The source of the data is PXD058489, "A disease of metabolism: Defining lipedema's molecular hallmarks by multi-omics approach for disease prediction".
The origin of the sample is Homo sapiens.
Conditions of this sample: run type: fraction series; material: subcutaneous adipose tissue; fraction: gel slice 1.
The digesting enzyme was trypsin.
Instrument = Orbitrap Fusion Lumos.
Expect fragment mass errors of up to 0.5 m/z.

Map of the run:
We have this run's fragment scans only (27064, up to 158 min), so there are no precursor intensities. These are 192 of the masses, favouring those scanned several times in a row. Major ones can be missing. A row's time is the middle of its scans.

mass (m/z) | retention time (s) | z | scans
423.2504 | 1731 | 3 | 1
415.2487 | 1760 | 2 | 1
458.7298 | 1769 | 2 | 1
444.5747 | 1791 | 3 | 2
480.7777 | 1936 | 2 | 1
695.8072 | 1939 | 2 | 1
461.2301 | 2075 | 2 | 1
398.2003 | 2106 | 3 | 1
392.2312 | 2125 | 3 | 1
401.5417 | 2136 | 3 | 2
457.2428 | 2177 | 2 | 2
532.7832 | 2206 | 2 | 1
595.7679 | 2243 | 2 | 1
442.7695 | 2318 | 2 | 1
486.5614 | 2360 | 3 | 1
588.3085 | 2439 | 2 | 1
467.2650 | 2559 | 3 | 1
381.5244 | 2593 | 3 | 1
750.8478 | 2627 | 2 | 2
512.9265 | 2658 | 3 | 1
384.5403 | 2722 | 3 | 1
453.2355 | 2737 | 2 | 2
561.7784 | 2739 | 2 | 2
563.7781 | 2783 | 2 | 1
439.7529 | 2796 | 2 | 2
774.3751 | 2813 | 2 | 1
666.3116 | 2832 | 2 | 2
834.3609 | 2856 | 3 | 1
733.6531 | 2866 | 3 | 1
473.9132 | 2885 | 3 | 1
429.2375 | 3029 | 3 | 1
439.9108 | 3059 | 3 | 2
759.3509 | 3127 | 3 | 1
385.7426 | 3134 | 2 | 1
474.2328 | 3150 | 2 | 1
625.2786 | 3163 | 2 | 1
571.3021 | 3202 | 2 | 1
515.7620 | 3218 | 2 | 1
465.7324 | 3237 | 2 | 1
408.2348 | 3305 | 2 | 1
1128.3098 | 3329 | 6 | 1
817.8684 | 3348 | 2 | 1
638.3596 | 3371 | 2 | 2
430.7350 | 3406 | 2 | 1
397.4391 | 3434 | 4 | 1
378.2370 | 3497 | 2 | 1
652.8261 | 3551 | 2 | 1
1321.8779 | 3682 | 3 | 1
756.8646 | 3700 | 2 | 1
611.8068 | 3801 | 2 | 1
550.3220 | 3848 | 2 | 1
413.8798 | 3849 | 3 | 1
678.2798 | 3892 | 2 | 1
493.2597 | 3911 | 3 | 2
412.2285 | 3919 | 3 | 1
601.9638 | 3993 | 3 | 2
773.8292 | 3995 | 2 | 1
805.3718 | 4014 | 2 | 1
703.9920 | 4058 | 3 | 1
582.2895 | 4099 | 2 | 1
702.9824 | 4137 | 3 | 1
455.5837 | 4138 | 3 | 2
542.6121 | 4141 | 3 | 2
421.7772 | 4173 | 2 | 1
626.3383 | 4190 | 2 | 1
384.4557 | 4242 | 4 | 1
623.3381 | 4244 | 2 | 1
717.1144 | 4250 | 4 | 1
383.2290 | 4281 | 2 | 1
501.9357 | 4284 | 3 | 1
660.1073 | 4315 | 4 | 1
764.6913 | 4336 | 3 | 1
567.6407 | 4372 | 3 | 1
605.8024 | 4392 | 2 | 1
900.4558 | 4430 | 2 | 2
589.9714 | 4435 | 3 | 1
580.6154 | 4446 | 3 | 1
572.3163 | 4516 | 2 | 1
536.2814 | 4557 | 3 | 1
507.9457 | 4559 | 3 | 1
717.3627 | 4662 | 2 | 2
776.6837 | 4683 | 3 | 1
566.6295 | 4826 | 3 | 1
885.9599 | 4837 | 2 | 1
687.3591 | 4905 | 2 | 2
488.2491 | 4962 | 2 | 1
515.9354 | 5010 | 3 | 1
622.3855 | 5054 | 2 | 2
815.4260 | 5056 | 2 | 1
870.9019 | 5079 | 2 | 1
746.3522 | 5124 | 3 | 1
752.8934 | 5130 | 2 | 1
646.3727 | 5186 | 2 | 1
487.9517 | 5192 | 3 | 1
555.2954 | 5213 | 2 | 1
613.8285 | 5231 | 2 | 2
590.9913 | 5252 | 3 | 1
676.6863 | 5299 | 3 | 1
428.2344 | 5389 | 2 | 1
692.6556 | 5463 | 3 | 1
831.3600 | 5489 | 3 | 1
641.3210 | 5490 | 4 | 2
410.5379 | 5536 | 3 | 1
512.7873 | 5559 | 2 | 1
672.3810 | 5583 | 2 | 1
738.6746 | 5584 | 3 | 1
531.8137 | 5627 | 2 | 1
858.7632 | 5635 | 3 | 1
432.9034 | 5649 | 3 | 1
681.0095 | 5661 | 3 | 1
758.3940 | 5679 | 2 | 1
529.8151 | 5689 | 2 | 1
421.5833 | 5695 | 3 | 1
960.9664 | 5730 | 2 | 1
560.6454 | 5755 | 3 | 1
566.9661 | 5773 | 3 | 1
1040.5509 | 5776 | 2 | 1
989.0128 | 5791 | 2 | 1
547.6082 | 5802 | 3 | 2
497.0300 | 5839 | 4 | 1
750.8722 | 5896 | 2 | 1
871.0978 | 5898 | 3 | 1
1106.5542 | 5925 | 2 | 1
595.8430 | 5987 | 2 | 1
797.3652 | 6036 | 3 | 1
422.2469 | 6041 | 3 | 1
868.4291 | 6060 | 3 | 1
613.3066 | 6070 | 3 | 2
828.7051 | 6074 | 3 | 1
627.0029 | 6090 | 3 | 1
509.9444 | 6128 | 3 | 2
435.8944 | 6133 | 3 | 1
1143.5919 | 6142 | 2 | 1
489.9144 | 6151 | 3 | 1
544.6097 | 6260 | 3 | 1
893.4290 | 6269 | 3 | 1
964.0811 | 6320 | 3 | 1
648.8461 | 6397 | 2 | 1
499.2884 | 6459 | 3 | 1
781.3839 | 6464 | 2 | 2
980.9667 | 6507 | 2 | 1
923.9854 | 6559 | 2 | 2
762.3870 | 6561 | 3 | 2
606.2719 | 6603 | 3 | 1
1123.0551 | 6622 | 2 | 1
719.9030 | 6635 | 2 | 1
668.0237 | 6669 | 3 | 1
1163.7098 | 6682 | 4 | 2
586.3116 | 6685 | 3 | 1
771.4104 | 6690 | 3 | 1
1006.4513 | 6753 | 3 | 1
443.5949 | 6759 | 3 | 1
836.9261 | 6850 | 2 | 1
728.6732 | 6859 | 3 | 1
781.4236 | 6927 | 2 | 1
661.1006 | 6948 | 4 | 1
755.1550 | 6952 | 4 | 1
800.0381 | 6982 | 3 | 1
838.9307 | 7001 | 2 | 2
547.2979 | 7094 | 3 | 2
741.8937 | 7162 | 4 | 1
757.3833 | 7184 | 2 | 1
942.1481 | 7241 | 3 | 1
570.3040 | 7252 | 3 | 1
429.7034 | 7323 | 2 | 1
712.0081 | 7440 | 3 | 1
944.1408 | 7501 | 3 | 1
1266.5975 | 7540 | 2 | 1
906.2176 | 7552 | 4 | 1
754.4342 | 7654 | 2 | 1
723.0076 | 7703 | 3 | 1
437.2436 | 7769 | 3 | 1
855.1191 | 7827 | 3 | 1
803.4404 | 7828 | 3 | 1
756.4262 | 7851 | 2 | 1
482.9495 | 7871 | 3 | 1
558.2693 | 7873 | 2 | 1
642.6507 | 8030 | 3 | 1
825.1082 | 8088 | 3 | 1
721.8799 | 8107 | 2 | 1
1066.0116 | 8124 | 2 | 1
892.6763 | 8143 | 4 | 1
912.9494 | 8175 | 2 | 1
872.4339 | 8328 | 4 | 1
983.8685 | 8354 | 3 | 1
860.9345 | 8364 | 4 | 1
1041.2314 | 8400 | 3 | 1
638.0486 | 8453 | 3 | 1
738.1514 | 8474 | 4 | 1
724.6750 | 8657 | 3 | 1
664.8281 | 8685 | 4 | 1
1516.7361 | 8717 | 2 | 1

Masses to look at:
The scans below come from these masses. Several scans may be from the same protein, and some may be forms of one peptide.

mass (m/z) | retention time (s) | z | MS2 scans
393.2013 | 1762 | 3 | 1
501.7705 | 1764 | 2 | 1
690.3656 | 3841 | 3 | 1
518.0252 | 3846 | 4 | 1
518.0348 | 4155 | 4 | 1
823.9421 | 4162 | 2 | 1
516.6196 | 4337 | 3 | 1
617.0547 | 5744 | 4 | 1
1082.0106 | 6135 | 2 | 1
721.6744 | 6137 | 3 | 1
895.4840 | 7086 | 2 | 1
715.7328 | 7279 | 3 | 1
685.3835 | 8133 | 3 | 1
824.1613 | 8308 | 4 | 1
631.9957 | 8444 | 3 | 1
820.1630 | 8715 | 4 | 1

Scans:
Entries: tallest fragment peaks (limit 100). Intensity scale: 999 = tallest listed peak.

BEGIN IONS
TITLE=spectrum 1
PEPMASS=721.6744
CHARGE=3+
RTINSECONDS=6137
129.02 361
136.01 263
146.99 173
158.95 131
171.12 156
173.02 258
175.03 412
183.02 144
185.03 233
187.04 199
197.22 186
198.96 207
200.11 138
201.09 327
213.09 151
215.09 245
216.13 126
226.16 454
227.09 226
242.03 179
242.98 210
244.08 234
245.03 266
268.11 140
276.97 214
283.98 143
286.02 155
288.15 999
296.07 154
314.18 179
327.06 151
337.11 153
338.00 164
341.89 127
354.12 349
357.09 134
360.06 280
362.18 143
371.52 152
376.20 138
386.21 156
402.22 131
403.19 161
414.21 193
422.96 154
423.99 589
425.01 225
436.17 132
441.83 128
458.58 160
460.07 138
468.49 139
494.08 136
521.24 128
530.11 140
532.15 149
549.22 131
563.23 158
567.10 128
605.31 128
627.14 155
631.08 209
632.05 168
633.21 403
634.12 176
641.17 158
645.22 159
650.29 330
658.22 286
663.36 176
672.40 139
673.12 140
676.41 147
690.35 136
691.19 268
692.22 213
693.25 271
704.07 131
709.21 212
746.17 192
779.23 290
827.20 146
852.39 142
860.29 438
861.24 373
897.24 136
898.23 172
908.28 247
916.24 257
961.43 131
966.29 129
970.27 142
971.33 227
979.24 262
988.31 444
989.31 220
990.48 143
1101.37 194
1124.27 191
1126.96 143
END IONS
Candidate sequences:
* M(ox)EM(ox)PSTPQQLQNLTEDIR (0.99)
Peak annotations:
| m/z | ion |
|---|---|
| 175.03 | y1 |
| 288.15 | y2 |
| 403.19 | y3 |
| 532.15 | y4 |
| 633.21 | y5 |
| 860.29 | y7 |
| 988.31 | y8 |
| 276.97 | b2 |
| 423.99 | b3 |
| 971.33 | y8-NH3 |
| 916.24 | b8-H2O |
| 709.21 | b6 or b12++ |
| 425.01 | b3 iso1 |
| 634.12 | y5 iso1 |
| 989.31 | y8 iso1 |

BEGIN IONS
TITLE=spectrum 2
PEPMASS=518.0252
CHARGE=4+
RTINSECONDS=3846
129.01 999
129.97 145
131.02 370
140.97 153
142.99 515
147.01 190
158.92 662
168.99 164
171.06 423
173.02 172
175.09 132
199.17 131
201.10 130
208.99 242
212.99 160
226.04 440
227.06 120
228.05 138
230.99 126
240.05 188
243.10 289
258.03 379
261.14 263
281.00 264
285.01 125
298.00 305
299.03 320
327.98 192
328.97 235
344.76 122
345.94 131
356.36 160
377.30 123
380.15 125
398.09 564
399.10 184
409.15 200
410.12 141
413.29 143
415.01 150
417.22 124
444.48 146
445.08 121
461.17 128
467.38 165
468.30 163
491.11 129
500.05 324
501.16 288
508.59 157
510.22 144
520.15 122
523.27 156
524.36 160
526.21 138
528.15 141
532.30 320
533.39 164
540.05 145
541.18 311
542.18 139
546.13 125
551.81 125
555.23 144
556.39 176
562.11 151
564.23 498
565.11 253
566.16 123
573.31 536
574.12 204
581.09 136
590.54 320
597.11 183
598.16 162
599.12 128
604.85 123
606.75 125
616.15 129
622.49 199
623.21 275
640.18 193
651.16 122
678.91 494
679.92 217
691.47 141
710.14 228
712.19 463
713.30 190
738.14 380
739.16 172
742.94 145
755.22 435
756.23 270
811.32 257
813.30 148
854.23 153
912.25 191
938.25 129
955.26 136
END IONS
Candidate sequences: unknown

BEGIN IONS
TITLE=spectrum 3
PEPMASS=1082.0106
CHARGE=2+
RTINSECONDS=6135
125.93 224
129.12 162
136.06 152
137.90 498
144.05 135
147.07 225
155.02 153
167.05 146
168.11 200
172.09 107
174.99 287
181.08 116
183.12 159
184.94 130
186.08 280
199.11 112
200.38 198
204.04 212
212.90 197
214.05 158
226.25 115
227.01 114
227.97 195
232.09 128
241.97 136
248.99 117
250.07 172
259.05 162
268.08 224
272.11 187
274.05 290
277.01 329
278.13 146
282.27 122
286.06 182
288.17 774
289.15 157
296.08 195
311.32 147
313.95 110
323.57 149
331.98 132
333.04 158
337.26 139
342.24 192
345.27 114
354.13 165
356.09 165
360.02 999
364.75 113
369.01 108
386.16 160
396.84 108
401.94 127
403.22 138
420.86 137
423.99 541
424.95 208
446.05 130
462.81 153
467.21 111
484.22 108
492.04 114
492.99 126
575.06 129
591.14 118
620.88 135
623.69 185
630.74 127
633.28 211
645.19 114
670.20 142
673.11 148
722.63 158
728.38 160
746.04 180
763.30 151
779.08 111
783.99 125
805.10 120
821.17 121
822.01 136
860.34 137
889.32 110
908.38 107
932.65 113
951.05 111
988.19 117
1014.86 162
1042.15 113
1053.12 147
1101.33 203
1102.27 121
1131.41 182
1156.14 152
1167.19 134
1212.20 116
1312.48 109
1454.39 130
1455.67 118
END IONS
The same neutral mass as scan 1, at another charge and at about the same time. Shared peaks include scan 1's b2, b3, y1, y2, y3, y5 and y7.
Candidate sequences:
* M(ox)EM(ox)PSTPQQLQNLTEDIR (0.99)
Peak annotations:
| m/z | ion |
|---|---|
| 174.99 | y1 |
| 288.17 | y2 |
| 403.22 | y3 |
| 633.28 | y5 |
| 860.34 | y7 |
| 822.01 | y14++ |
| 277.01 | b2 |
| 423.99 | b3 |
| 386.16 | y3-NH3 |
| 259.05 | b2-H2O |
| 248.99 | a2 |
| 424.95 | b3 iso1 |

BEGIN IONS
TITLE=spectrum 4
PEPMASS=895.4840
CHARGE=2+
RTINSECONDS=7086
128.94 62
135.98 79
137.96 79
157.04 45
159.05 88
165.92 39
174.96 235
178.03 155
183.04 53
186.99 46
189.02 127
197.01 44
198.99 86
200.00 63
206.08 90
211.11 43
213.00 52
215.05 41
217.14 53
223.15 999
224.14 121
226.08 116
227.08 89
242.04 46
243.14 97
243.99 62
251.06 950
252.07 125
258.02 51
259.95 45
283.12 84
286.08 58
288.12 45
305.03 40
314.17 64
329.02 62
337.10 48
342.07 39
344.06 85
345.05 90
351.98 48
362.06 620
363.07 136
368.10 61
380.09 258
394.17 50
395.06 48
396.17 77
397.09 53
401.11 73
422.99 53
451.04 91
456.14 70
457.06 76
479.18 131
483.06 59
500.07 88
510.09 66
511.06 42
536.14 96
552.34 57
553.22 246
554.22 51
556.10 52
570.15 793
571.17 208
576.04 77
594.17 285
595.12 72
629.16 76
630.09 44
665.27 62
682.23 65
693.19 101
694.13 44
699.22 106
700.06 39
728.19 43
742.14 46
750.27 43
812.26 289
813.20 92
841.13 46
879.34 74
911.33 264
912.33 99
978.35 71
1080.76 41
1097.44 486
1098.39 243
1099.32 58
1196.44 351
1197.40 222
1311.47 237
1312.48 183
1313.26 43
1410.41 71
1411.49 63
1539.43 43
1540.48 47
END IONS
Candidate sequences:
* HLEVDVWVIEPQGLR (0.99)
Peak annotations:
| m/z | ion |
|---|---|
| 174.96 | y1 |
| 288.12 | y2 |
| 345.05 | y3 |
| 570.15 | y5 |
| 699.22 | y6 |
| 812.26 | y7 |
| 911.33 | y8 |
| 1097.44 | y9 |
| 1196.44 | y10 |
| 1311.47 | y11 |
| 251.06 | b2 |
| 380.09 | b3 |
| 479.18 | b4 |
| 594.17 | b5 |
| 693.19 | b6 |
| 879.34 | b7 |
| 978.35 | b8 |
| 157.04 | y1-H2O |
| 553.22 | y5-NH3 |
| 682.23 | y6-NH3 |
| 362.06 | b3-H2O |
| 576.04 | b5-H2O |
| 223.15 | a2 |
| 351.98 | a3 |
| 451.04 | a4 |
| 665.27 | a6 |
| 159.05 | imm W |
| 363.07 | b3-H2O iso1 |
| 554.22 | y5-NH3 iso1 |
| 571.17 | y5 iso1 |
| 595.12 | b5 iso1 |
| 694.13 | b6 iso1 |
| 700.06 | y6 iso1 |
| 813.20 | y7 iso1 |
| 912.33 | y8 iso1 |
| 1098.39 | y9 iso1 |
| 1197.40 | y10 iso1 |
| 1312.48 | y11 iso1 |

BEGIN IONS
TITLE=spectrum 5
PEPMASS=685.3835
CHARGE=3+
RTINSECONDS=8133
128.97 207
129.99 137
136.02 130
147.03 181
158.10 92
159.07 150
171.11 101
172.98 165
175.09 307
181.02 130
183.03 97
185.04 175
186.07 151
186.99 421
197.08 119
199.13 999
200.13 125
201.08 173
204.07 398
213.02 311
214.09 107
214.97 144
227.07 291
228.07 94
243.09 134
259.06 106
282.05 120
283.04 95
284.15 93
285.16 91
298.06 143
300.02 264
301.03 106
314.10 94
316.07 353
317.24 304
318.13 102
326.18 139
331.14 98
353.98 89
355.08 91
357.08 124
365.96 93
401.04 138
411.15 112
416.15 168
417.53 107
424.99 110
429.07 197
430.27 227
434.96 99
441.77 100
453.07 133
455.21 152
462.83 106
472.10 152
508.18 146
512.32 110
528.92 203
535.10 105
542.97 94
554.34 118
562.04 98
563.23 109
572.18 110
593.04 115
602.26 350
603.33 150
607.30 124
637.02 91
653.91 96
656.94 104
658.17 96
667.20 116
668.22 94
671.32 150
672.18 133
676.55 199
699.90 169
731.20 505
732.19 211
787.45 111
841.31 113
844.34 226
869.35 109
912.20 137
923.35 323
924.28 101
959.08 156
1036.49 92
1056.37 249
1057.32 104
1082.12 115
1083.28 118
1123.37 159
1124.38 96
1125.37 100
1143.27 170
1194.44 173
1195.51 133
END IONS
Candidate sequences:
* ILGEELGFASLHDLQLLGK isolated at M+1 (0.90)
Peak annotations:
| m/z | ion |
|---|---|
| 147.03 | y1 |
| 204.07 | y2 |
| 430.27 | y4 |
| 923.35 | y8 |
| 1036.49 | y9 |
| 699.90 | y13++ |
| 227.07 | b2 |
| 186.99 | y2-NH3 |
| 199.13 | a2 |
| 671.32 | y6 or y12++ |
| 924.28 | y8 iso1 |

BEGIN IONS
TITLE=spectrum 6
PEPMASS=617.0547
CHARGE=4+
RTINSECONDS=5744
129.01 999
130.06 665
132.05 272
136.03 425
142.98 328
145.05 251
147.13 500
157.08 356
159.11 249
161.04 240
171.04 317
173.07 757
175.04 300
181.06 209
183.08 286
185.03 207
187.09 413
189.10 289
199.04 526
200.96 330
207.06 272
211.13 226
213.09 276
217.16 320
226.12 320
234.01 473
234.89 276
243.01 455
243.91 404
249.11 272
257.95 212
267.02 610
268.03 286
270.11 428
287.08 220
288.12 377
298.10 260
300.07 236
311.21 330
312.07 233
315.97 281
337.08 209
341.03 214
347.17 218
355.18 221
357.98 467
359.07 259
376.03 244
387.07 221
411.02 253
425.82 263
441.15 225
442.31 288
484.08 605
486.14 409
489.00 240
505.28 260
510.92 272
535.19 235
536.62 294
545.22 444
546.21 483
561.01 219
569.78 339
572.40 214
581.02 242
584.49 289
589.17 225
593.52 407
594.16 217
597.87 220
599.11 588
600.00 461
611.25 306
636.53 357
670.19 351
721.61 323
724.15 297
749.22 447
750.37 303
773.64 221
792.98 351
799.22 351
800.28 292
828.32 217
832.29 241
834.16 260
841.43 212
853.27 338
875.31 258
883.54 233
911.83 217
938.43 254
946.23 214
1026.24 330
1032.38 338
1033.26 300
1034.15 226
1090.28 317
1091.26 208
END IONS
Candidate sequences:
* EWIKPIM(ox)FSGGIGSM(ox)EADHISK (0.99)
Peak annotations:
| m/z | ion |
|---|---|
| 147.13 | y1 |
| 234.01 | y2 |
| 347.17 | y3 |
| 484.08 | y4 |
| 599.11 | y5 |
| 670.19 | y6 |
| 799.22 | y7 |
| 946.23 | y8 |
| 1090.28 | y10 |
| 315.97 | b2 |
| 834.16 | b15++ |
| 129.01 | y1-H2O |
| 411.02 | b3-H2O |
| 288.12 | a2 |
| 159.11 | imm W |
| 1091.26 | y10 iso1 |

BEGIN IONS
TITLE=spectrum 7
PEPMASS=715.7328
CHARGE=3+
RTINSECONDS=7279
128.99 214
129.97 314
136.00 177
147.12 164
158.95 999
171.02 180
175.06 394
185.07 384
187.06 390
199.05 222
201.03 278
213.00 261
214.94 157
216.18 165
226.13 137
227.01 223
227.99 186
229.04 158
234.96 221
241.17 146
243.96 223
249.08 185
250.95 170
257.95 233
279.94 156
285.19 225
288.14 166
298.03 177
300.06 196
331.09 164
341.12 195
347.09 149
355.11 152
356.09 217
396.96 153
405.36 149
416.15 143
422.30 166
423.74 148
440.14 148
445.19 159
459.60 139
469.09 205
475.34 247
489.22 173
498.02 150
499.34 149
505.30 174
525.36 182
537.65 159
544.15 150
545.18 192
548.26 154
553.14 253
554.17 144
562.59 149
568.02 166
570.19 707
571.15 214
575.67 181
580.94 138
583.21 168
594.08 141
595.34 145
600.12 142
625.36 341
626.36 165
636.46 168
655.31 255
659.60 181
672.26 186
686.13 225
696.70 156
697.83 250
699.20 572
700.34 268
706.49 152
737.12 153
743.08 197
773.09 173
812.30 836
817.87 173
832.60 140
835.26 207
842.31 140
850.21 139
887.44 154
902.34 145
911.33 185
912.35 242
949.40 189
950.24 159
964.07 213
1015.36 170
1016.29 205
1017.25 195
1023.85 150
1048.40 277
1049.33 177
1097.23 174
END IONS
Relative to scan 4, the neutral mass is about 355.22 Da heavier. Recurring here: that scan's y1, y2, y5, y6, y7 and y8. Shifted by that mass: scan 4's b5 to 949.40 (b8 here), b6 to 1048.40 (b9 here).
Candidate sequences:
* LAK(carb)HLEVDVWVIEPQGLR (0.80)
Peak annotations:
| m/z | ion |
|---|---|
| 175.06 | y1 |
| 288.14 | y2 |
| 570.19 | y5 |
| 699.20 | y6 |
| 812.30 | y7 |
| 911.33 | y8 |
| 185.07 | b2 |
| 356.09 | b3 |
| 949.40 | b8 |
| 1048.40 | b9 |
| 553.14 | y5-NH3 |
| 158.95 | imm W |
| 571.15 | y5 iso1 |
| 700.34 | y6 iso1 |
| 1049.33 | b9 iso1 |

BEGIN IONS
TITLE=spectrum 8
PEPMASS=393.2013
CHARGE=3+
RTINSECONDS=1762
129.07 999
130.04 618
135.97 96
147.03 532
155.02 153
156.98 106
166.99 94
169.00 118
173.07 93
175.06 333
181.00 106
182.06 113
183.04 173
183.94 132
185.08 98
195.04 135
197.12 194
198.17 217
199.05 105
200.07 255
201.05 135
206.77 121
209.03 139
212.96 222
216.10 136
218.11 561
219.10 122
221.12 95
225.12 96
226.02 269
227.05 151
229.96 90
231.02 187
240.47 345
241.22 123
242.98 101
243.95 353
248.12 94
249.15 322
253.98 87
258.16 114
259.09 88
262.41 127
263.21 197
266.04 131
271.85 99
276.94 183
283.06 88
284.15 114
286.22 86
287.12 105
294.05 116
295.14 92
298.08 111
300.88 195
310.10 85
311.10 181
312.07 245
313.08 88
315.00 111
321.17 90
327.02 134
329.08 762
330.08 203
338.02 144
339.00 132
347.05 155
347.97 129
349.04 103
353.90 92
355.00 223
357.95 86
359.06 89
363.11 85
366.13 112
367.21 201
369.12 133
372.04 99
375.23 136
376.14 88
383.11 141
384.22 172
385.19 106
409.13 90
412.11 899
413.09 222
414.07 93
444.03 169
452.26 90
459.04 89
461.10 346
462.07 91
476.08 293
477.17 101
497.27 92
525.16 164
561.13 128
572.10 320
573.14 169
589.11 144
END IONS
Candidate sequences:
* KAEM(ox)LQNEAK (0.99)
Peak annotations:
| m/z | ion |
|---|---|
| 147.03 | y1 |
| 218.11 | y2 |
| 347.05 | y3 |
| 461.10 | y4 |
| 525.16 | y9++ |
| 329.08 | b3 |
| 476.08 | b4 |
| 129.07 | y1-H2O |
| 200.07 | b2 or y2-H2O |
| 462.07 | y4 iso1 |
| 477.17 | b4 iso1 |

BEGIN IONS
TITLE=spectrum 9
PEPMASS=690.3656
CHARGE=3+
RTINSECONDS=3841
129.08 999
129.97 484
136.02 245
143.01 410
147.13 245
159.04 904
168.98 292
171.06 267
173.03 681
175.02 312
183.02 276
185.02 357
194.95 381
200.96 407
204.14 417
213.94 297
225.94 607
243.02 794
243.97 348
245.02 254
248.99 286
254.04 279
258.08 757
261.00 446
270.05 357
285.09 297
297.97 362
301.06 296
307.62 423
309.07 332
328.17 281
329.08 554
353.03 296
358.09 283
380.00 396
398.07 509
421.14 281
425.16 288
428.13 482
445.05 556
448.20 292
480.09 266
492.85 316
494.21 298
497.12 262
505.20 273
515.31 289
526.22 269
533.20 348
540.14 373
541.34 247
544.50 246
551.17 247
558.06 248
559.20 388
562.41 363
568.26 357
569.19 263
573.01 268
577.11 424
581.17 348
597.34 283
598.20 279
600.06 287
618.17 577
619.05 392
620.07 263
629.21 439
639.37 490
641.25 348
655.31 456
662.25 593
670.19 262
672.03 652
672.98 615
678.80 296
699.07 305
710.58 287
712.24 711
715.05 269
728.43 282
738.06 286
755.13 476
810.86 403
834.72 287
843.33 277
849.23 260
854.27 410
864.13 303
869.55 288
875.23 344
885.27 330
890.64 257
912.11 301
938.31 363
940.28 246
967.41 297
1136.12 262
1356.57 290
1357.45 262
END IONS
Candidate sequences: unidentified

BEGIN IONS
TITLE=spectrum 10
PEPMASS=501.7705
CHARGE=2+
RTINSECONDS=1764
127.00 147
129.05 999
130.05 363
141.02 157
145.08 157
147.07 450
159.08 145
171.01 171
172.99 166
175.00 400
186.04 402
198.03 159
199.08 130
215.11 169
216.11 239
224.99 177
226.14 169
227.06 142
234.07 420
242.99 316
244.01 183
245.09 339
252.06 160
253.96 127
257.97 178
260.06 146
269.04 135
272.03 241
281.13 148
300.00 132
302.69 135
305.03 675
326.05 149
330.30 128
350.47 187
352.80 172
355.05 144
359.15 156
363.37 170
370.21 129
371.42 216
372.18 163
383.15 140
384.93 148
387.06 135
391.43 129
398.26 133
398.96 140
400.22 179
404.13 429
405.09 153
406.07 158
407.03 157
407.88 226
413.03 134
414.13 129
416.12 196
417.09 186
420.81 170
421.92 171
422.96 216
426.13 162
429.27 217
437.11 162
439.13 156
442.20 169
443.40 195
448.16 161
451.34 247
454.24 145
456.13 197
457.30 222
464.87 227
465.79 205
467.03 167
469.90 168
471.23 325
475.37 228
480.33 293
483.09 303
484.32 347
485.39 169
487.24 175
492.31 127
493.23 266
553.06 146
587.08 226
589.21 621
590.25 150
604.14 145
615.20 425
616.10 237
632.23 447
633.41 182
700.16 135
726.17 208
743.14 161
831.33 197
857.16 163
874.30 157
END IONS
Candidate sequences: no reliable match

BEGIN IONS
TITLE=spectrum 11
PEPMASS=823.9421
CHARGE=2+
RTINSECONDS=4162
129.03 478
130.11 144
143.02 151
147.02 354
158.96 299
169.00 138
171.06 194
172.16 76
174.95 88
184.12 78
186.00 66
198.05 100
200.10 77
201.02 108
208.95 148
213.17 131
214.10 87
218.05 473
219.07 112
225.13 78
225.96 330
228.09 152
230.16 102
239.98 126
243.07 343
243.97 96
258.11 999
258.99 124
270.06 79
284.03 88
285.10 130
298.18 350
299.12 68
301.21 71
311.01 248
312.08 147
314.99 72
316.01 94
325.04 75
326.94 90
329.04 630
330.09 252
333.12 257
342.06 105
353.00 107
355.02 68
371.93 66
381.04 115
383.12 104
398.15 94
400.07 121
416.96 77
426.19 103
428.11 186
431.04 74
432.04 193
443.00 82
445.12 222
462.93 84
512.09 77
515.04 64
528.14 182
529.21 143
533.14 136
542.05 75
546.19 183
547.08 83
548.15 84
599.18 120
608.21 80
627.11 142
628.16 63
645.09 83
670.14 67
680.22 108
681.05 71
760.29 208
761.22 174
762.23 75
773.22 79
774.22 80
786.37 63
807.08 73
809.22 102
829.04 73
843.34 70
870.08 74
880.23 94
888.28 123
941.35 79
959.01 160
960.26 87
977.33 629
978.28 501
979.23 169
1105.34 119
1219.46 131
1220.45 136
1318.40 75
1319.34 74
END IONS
Candidate sequences:
* TGVAVNKPAEFTVDAK (0.99)
Peak annotations:
| m/z | ion |
|---|---|
| 147.02 | y1 |
| 218.05 | y2 |
| 333.12 | y3 |
| 533.14 | y5 |
| 680.22 | y6 |
| 809.22 | y7 |
| 880.23 | y8 |
| 977.33 | y9 |
| 1219.46 | y11 |
| 773.22 | y15++ |
| 158.96 | b2 |
| 258.11 | b3 |
| 329.04 | b4 |
| 428.11 | b5 |
| 542.05 | b6 |
| 670.14 | b7 |
| 129.03 | y1-H2O |
| 200.10 | y2-H2O |
| 201.02 | y2-NH3 |
| 314.99 | y3-H2O |
| 316.01 | y3-NH3 |
| 239.98 | b3-H2O |
| 311.01 | b4-H2O |
| 301.21 | a4 |
| 400.07 | a5 |
| 978.28 | y9 iso1 |

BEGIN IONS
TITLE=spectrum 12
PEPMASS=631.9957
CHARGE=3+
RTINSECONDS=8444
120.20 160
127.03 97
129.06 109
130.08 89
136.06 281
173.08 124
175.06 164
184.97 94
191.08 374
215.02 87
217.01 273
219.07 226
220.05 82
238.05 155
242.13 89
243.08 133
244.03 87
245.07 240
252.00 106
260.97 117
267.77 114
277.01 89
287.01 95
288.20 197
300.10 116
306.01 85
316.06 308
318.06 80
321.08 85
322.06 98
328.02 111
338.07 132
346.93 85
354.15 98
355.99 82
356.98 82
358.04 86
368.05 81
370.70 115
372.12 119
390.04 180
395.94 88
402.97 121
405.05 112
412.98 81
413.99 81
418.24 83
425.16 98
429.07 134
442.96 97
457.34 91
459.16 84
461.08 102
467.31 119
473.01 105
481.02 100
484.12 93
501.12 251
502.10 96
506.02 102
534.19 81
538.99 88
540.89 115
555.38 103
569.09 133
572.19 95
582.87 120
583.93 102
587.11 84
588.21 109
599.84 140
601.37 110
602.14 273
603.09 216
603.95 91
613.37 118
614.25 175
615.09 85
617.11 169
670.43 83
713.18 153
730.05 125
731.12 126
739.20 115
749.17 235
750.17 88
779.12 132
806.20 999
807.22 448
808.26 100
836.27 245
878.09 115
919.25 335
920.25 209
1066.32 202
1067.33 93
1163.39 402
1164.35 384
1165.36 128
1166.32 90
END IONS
Candidate sequences:
* AFVGNQLPFIGFTYYR isolated at M+1 (0.90)
Peak annotations:
| m/z | ion |
|---|---|
| 175.06 | y1 |
| 338.07 | y2 |
| 501.12 | y3 |
| 602.14 | y4 |
| 749.17 | y5 |
| 806.20 | y6 |
| 919.25 | y7 |
| 1066.32 | y8 |
| 1163.39 | y9 |
| 318.06 | b3 |
| 617.11 | b6 |
| 713.18 | b7-NH3 |
| 191.08 | a2 |
| 502.10 | y3 iso1 |
| 750.17 | y5 iso1 |
| 807.22 | y6 iso1 |
| 920.25 | y7 iso1 |
| 1067.33 | y8 iso1 |

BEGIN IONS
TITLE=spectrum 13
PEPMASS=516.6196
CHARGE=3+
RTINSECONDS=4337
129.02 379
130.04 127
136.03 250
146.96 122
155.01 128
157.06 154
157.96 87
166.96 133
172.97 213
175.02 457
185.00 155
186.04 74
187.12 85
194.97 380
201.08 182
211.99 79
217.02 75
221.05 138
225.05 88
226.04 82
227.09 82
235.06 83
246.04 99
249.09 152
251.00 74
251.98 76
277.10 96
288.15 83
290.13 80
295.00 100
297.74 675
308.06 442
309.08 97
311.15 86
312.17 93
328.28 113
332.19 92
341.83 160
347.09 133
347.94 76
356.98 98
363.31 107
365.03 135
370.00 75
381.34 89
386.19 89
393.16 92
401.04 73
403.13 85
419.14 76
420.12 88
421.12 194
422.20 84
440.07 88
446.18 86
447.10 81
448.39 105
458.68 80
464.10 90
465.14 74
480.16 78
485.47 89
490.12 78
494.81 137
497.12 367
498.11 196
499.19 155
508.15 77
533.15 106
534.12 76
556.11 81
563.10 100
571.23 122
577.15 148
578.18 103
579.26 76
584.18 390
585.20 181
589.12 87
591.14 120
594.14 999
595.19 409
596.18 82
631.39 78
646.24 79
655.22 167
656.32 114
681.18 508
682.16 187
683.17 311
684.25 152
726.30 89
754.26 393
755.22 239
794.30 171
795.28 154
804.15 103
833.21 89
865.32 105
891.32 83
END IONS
Candidate sequences:
* GHLLYVALSPGQHR (0.99)
Peak annotations:
| m/z | ion |
|---|---|
| 175.02 | y1 |
| 312.17 | y2 |
| 440.07 | y3 |
| 497.12 | y4 |
| 594.14 | y5 |
| 297.74 | y5++ |
| 681.18 | y6 |
| 794.30 | y7 |
| 865.32 | y8 |
| 194.97 | b2 |
| 308.06 | b3 |
| 421.12 | b4 |
| 584.18 | b5 |
| 683.17 | b6 |
| 754.26 | b7 |
| 295.00 | y2-NH3 |
| 480.16 | y4-NH3 |
| 577.15 | y5-NH3 |
| 403.13 | b4-H2O |
| 166.96 | a2 |
| 136.03 | imm Y |
| 585.20 | b5 iso1 |
| 595.19 | y5 iso1 |
| 682.16 | y6 iso1 |
| 684.25 | b6 iso1 |
| 755.22 | b7 iso1 |

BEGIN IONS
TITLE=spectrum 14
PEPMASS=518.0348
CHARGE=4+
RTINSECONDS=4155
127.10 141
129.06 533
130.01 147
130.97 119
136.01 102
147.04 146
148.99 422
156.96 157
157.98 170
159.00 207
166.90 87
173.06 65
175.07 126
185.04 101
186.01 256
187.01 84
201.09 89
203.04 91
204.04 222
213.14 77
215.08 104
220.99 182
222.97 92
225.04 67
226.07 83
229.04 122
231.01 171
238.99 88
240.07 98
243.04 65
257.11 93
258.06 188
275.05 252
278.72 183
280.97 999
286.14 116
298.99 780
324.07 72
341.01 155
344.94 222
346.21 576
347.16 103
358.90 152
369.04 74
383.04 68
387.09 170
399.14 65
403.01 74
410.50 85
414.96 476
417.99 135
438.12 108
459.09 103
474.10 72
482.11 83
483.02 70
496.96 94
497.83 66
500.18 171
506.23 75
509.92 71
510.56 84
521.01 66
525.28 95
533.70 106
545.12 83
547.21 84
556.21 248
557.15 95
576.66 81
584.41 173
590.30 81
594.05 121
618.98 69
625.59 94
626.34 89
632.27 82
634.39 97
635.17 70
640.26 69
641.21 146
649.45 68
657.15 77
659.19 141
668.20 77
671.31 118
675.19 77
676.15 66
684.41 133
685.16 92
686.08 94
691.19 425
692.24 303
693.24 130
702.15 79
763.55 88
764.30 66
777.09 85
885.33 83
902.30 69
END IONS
Candidate sequences:
* TGVELGKPTHFTVNAK(carb)AAGK (0.75)
Peak annotations:
| m/z | ion |
|---|---|
| 147.04 | y1 |
| 204.04 | y2 |
| 275.05 | y3 |
| 346.21 | y4 |
| 902.30 | y9 |
| 525.28 | y10++ |
| 159.00 | b2 |
| 258.06 | b3 |
| 387.09 | b4 |
| 500.18 | b5 |
| 584.41 | b11++ |
| 129.06 | y1-H2O |
| 186.01 | y2-H2O |
| 257.11 | y3-H2O |
| 240.07 | b3-H2O |
| 369.04 | b4-H2O |
| 668.20 | b7-NH3 |

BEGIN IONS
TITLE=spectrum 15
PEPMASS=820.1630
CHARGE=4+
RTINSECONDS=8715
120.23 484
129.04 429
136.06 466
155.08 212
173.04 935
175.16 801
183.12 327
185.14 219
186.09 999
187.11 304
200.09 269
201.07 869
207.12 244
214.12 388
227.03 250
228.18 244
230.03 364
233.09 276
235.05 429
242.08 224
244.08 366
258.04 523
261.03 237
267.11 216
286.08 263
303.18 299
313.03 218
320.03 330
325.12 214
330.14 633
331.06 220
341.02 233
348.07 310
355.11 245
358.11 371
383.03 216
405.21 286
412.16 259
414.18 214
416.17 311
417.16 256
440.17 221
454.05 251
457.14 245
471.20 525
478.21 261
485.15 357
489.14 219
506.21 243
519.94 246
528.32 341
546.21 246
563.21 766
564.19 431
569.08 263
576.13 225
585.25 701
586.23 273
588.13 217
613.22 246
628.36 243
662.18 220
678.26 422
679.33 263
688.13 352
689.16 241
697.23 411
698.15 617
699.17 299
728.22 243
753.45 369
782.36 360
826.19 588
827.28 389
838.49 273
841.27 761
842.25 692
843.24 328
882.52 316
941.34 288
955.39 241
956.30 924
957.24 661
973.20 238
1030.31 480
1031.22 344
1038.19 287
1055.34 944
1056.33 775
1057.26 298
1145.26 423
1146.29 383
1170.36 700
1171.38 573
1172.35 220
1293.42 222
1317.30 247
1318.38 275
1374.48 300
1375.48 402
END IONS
Candidate sequences:
* NVKENIQDNISLFSLGMGFDVDYDFLKR (0.99)
Peak annotations:
| m/z | ion |
|---|---|
| 175.16 | y1 |
| 303.18 | y2 |
| 416.17 | y3 |
| 563.21 | y4 |
| 678.26 | y5 |
| 841.27 | y6 |
| 956.30 | y7 |
| 1170.36 | y9 |
| 1317.30 | y10 |
| 1374.48 | y11 |
| 838.49 | y14++ |
| 955.39 | y16++ |
| 214.12 | b2 |
| 585.25 | b5 |
| 698.15 | b6 |
| 826.19 | b7 |
| 941.34 | b8 |
| 628.36 | b11++ |
| 286.08 | y2-NH3 |
| 546.21 | y4-NH3 |
| 325.12 | b3-NH3 |
| 454.05 | b4-NH3 |
| 186.09 | a2 |
| 471.20 | b4 or b8++ |
| 528.32 | b9++ or y8++ |
| 136.06 | imm Y |
| 586.23 | b5 iso1 |
| 699.17 | b6 iso1 |
| 827.28 | b7 iso1 |
| 957.24 | y7 iso1 |
| 1171.38 | y9 iso1 |

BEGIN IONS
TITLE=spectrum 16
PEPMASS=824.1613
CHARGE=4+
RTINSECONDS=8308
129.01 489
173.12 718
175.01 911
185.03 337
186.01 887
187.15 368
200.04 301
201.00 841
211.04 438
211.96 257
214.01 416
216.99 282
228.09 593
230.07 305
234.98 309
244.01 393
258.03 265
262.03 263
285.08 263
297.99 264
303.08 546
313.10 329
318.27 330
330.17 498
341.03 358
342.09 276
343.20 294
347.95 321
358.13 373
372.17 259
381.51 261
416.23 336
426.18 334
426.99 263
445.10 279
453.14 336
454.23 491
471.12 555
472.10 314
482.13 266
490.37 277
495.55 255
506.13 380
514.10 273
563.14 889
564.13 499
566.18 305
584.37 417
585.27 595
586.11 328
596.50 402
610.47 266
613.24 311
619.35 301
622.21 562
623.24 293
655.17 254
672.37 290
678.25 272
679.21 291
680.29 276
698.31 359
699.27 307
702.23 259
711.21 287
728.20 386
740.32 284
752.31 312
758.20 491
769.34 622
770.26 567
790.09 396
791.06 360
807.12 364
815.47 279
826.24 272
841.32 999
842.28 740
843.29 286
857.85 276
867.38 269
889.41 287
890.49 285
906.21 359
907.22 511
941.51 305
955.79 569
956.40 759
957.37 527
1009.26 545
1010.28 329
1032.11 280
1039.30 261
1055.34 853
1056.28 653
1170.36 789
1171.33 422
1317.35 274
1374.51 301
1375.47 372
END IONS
Relative to scan 15, the neutral mass is about 15.99 Da heavier. The peaks in common include scan 15's y2, y3, y4, y5, y6, y7, y9 and y11.
Candidate sequences:
* NVKENIQDNISLFSLGM(ox)GFDVDYDFLKR (0.99)
Peak annotations:
| m/z | ion |
|---|---|
| 175.01 | y1 |
| 303.08 | y2 |
| 416.23 | y3 |
| 563.14 | y4 |
| 678.25 | y5 |
| 841.32 | y6 |
| 956.40 | y7 |
| 1170.36 | y9 |
| 1374.51 | y11 |
| 214.01 | b2 |
| 471.12 | b4 |
| 585.27 | b5 |
| 698.31 | b6 |
| 826.24 | b7 |
| 285.08 | y2-H2O |
| 453.14 | b4-H2O |
| 186.01 | a2 |
| 1055.34 | b9 or y8 |
| 957.37 | y7 iso1 |
| 1171.33 | y9 iso1 |

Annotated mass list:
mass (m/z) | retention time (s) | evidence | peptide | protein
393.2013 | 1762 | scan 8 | KAEM(ox)LQNEAK | LAMB1
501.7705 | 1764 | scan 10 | unassigned | -
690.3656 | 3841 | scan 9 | unassigned | -
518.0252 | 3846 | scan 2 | unassigned | -
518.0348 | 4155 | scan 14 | TGVELGKPTHFTVNAK(carb)AAGK (uncertain) | FLNA, if the peptide is right
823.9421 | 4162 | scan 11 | TGVAVNKPAEFTVDAK | FLNA
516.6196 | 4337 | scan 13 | GHLLYVALSPGQHR | PFAS
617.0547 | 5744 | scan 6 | EWIKPIM(ox)FSGGIGSM(ox)EADHISK | PFAS
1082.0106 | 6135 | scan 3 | M(ox)EM(ox)PSTPQQLQNLTEDIR | LAMB1
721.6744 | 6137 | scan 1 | M(ox)EM(ox)PSTPQQLQNLTEDIR | LAMB1
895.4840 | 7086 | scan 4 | HLEVDVWVIEPQGLR | ITIH2
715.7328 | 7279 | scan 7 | LAK(carb)HLEVDVWVIEPQGLR (uncertain) | ITIH2, if the peptide is right
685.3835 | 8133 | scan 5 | ILGEELGFASLHDLQLLGK isolated at M+1 | APOB
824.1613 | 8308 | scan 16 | NVKENIQDNISLFSLGM(ox)GFDVDYDFLKR | ITIH2
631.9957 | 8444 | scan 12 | AFVGNQLPFIGFTYYR isolated at M+1 | ROCK2
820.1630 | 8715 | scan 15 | NVKENIQDNISLFSLGMGFDVDYDFLKR | ITIH2

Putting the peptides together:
- Scans 1, 3 and 8: 2 peptides of Laminin subunit beta-1 (LAMB1, P07942). These scans cover residues 1531-1548 and 1718-1727 of its 1786 residues.
- Scans 4, 15 and 16: 2 peptides of Inter-alpha-trypsin inhibitor heavy chain H2 (ITIH2, P19823). These scans cover residues 208-222 and 437-464 of its 946 residues. Scan 7 may belong here too.
- Scans 6 and 13: 2 peptides of Phosphoribosylformylglycinamidine synthase (PFAS, O15067). These scans cover residues 419-440 and 849-862 of its 1338 residues.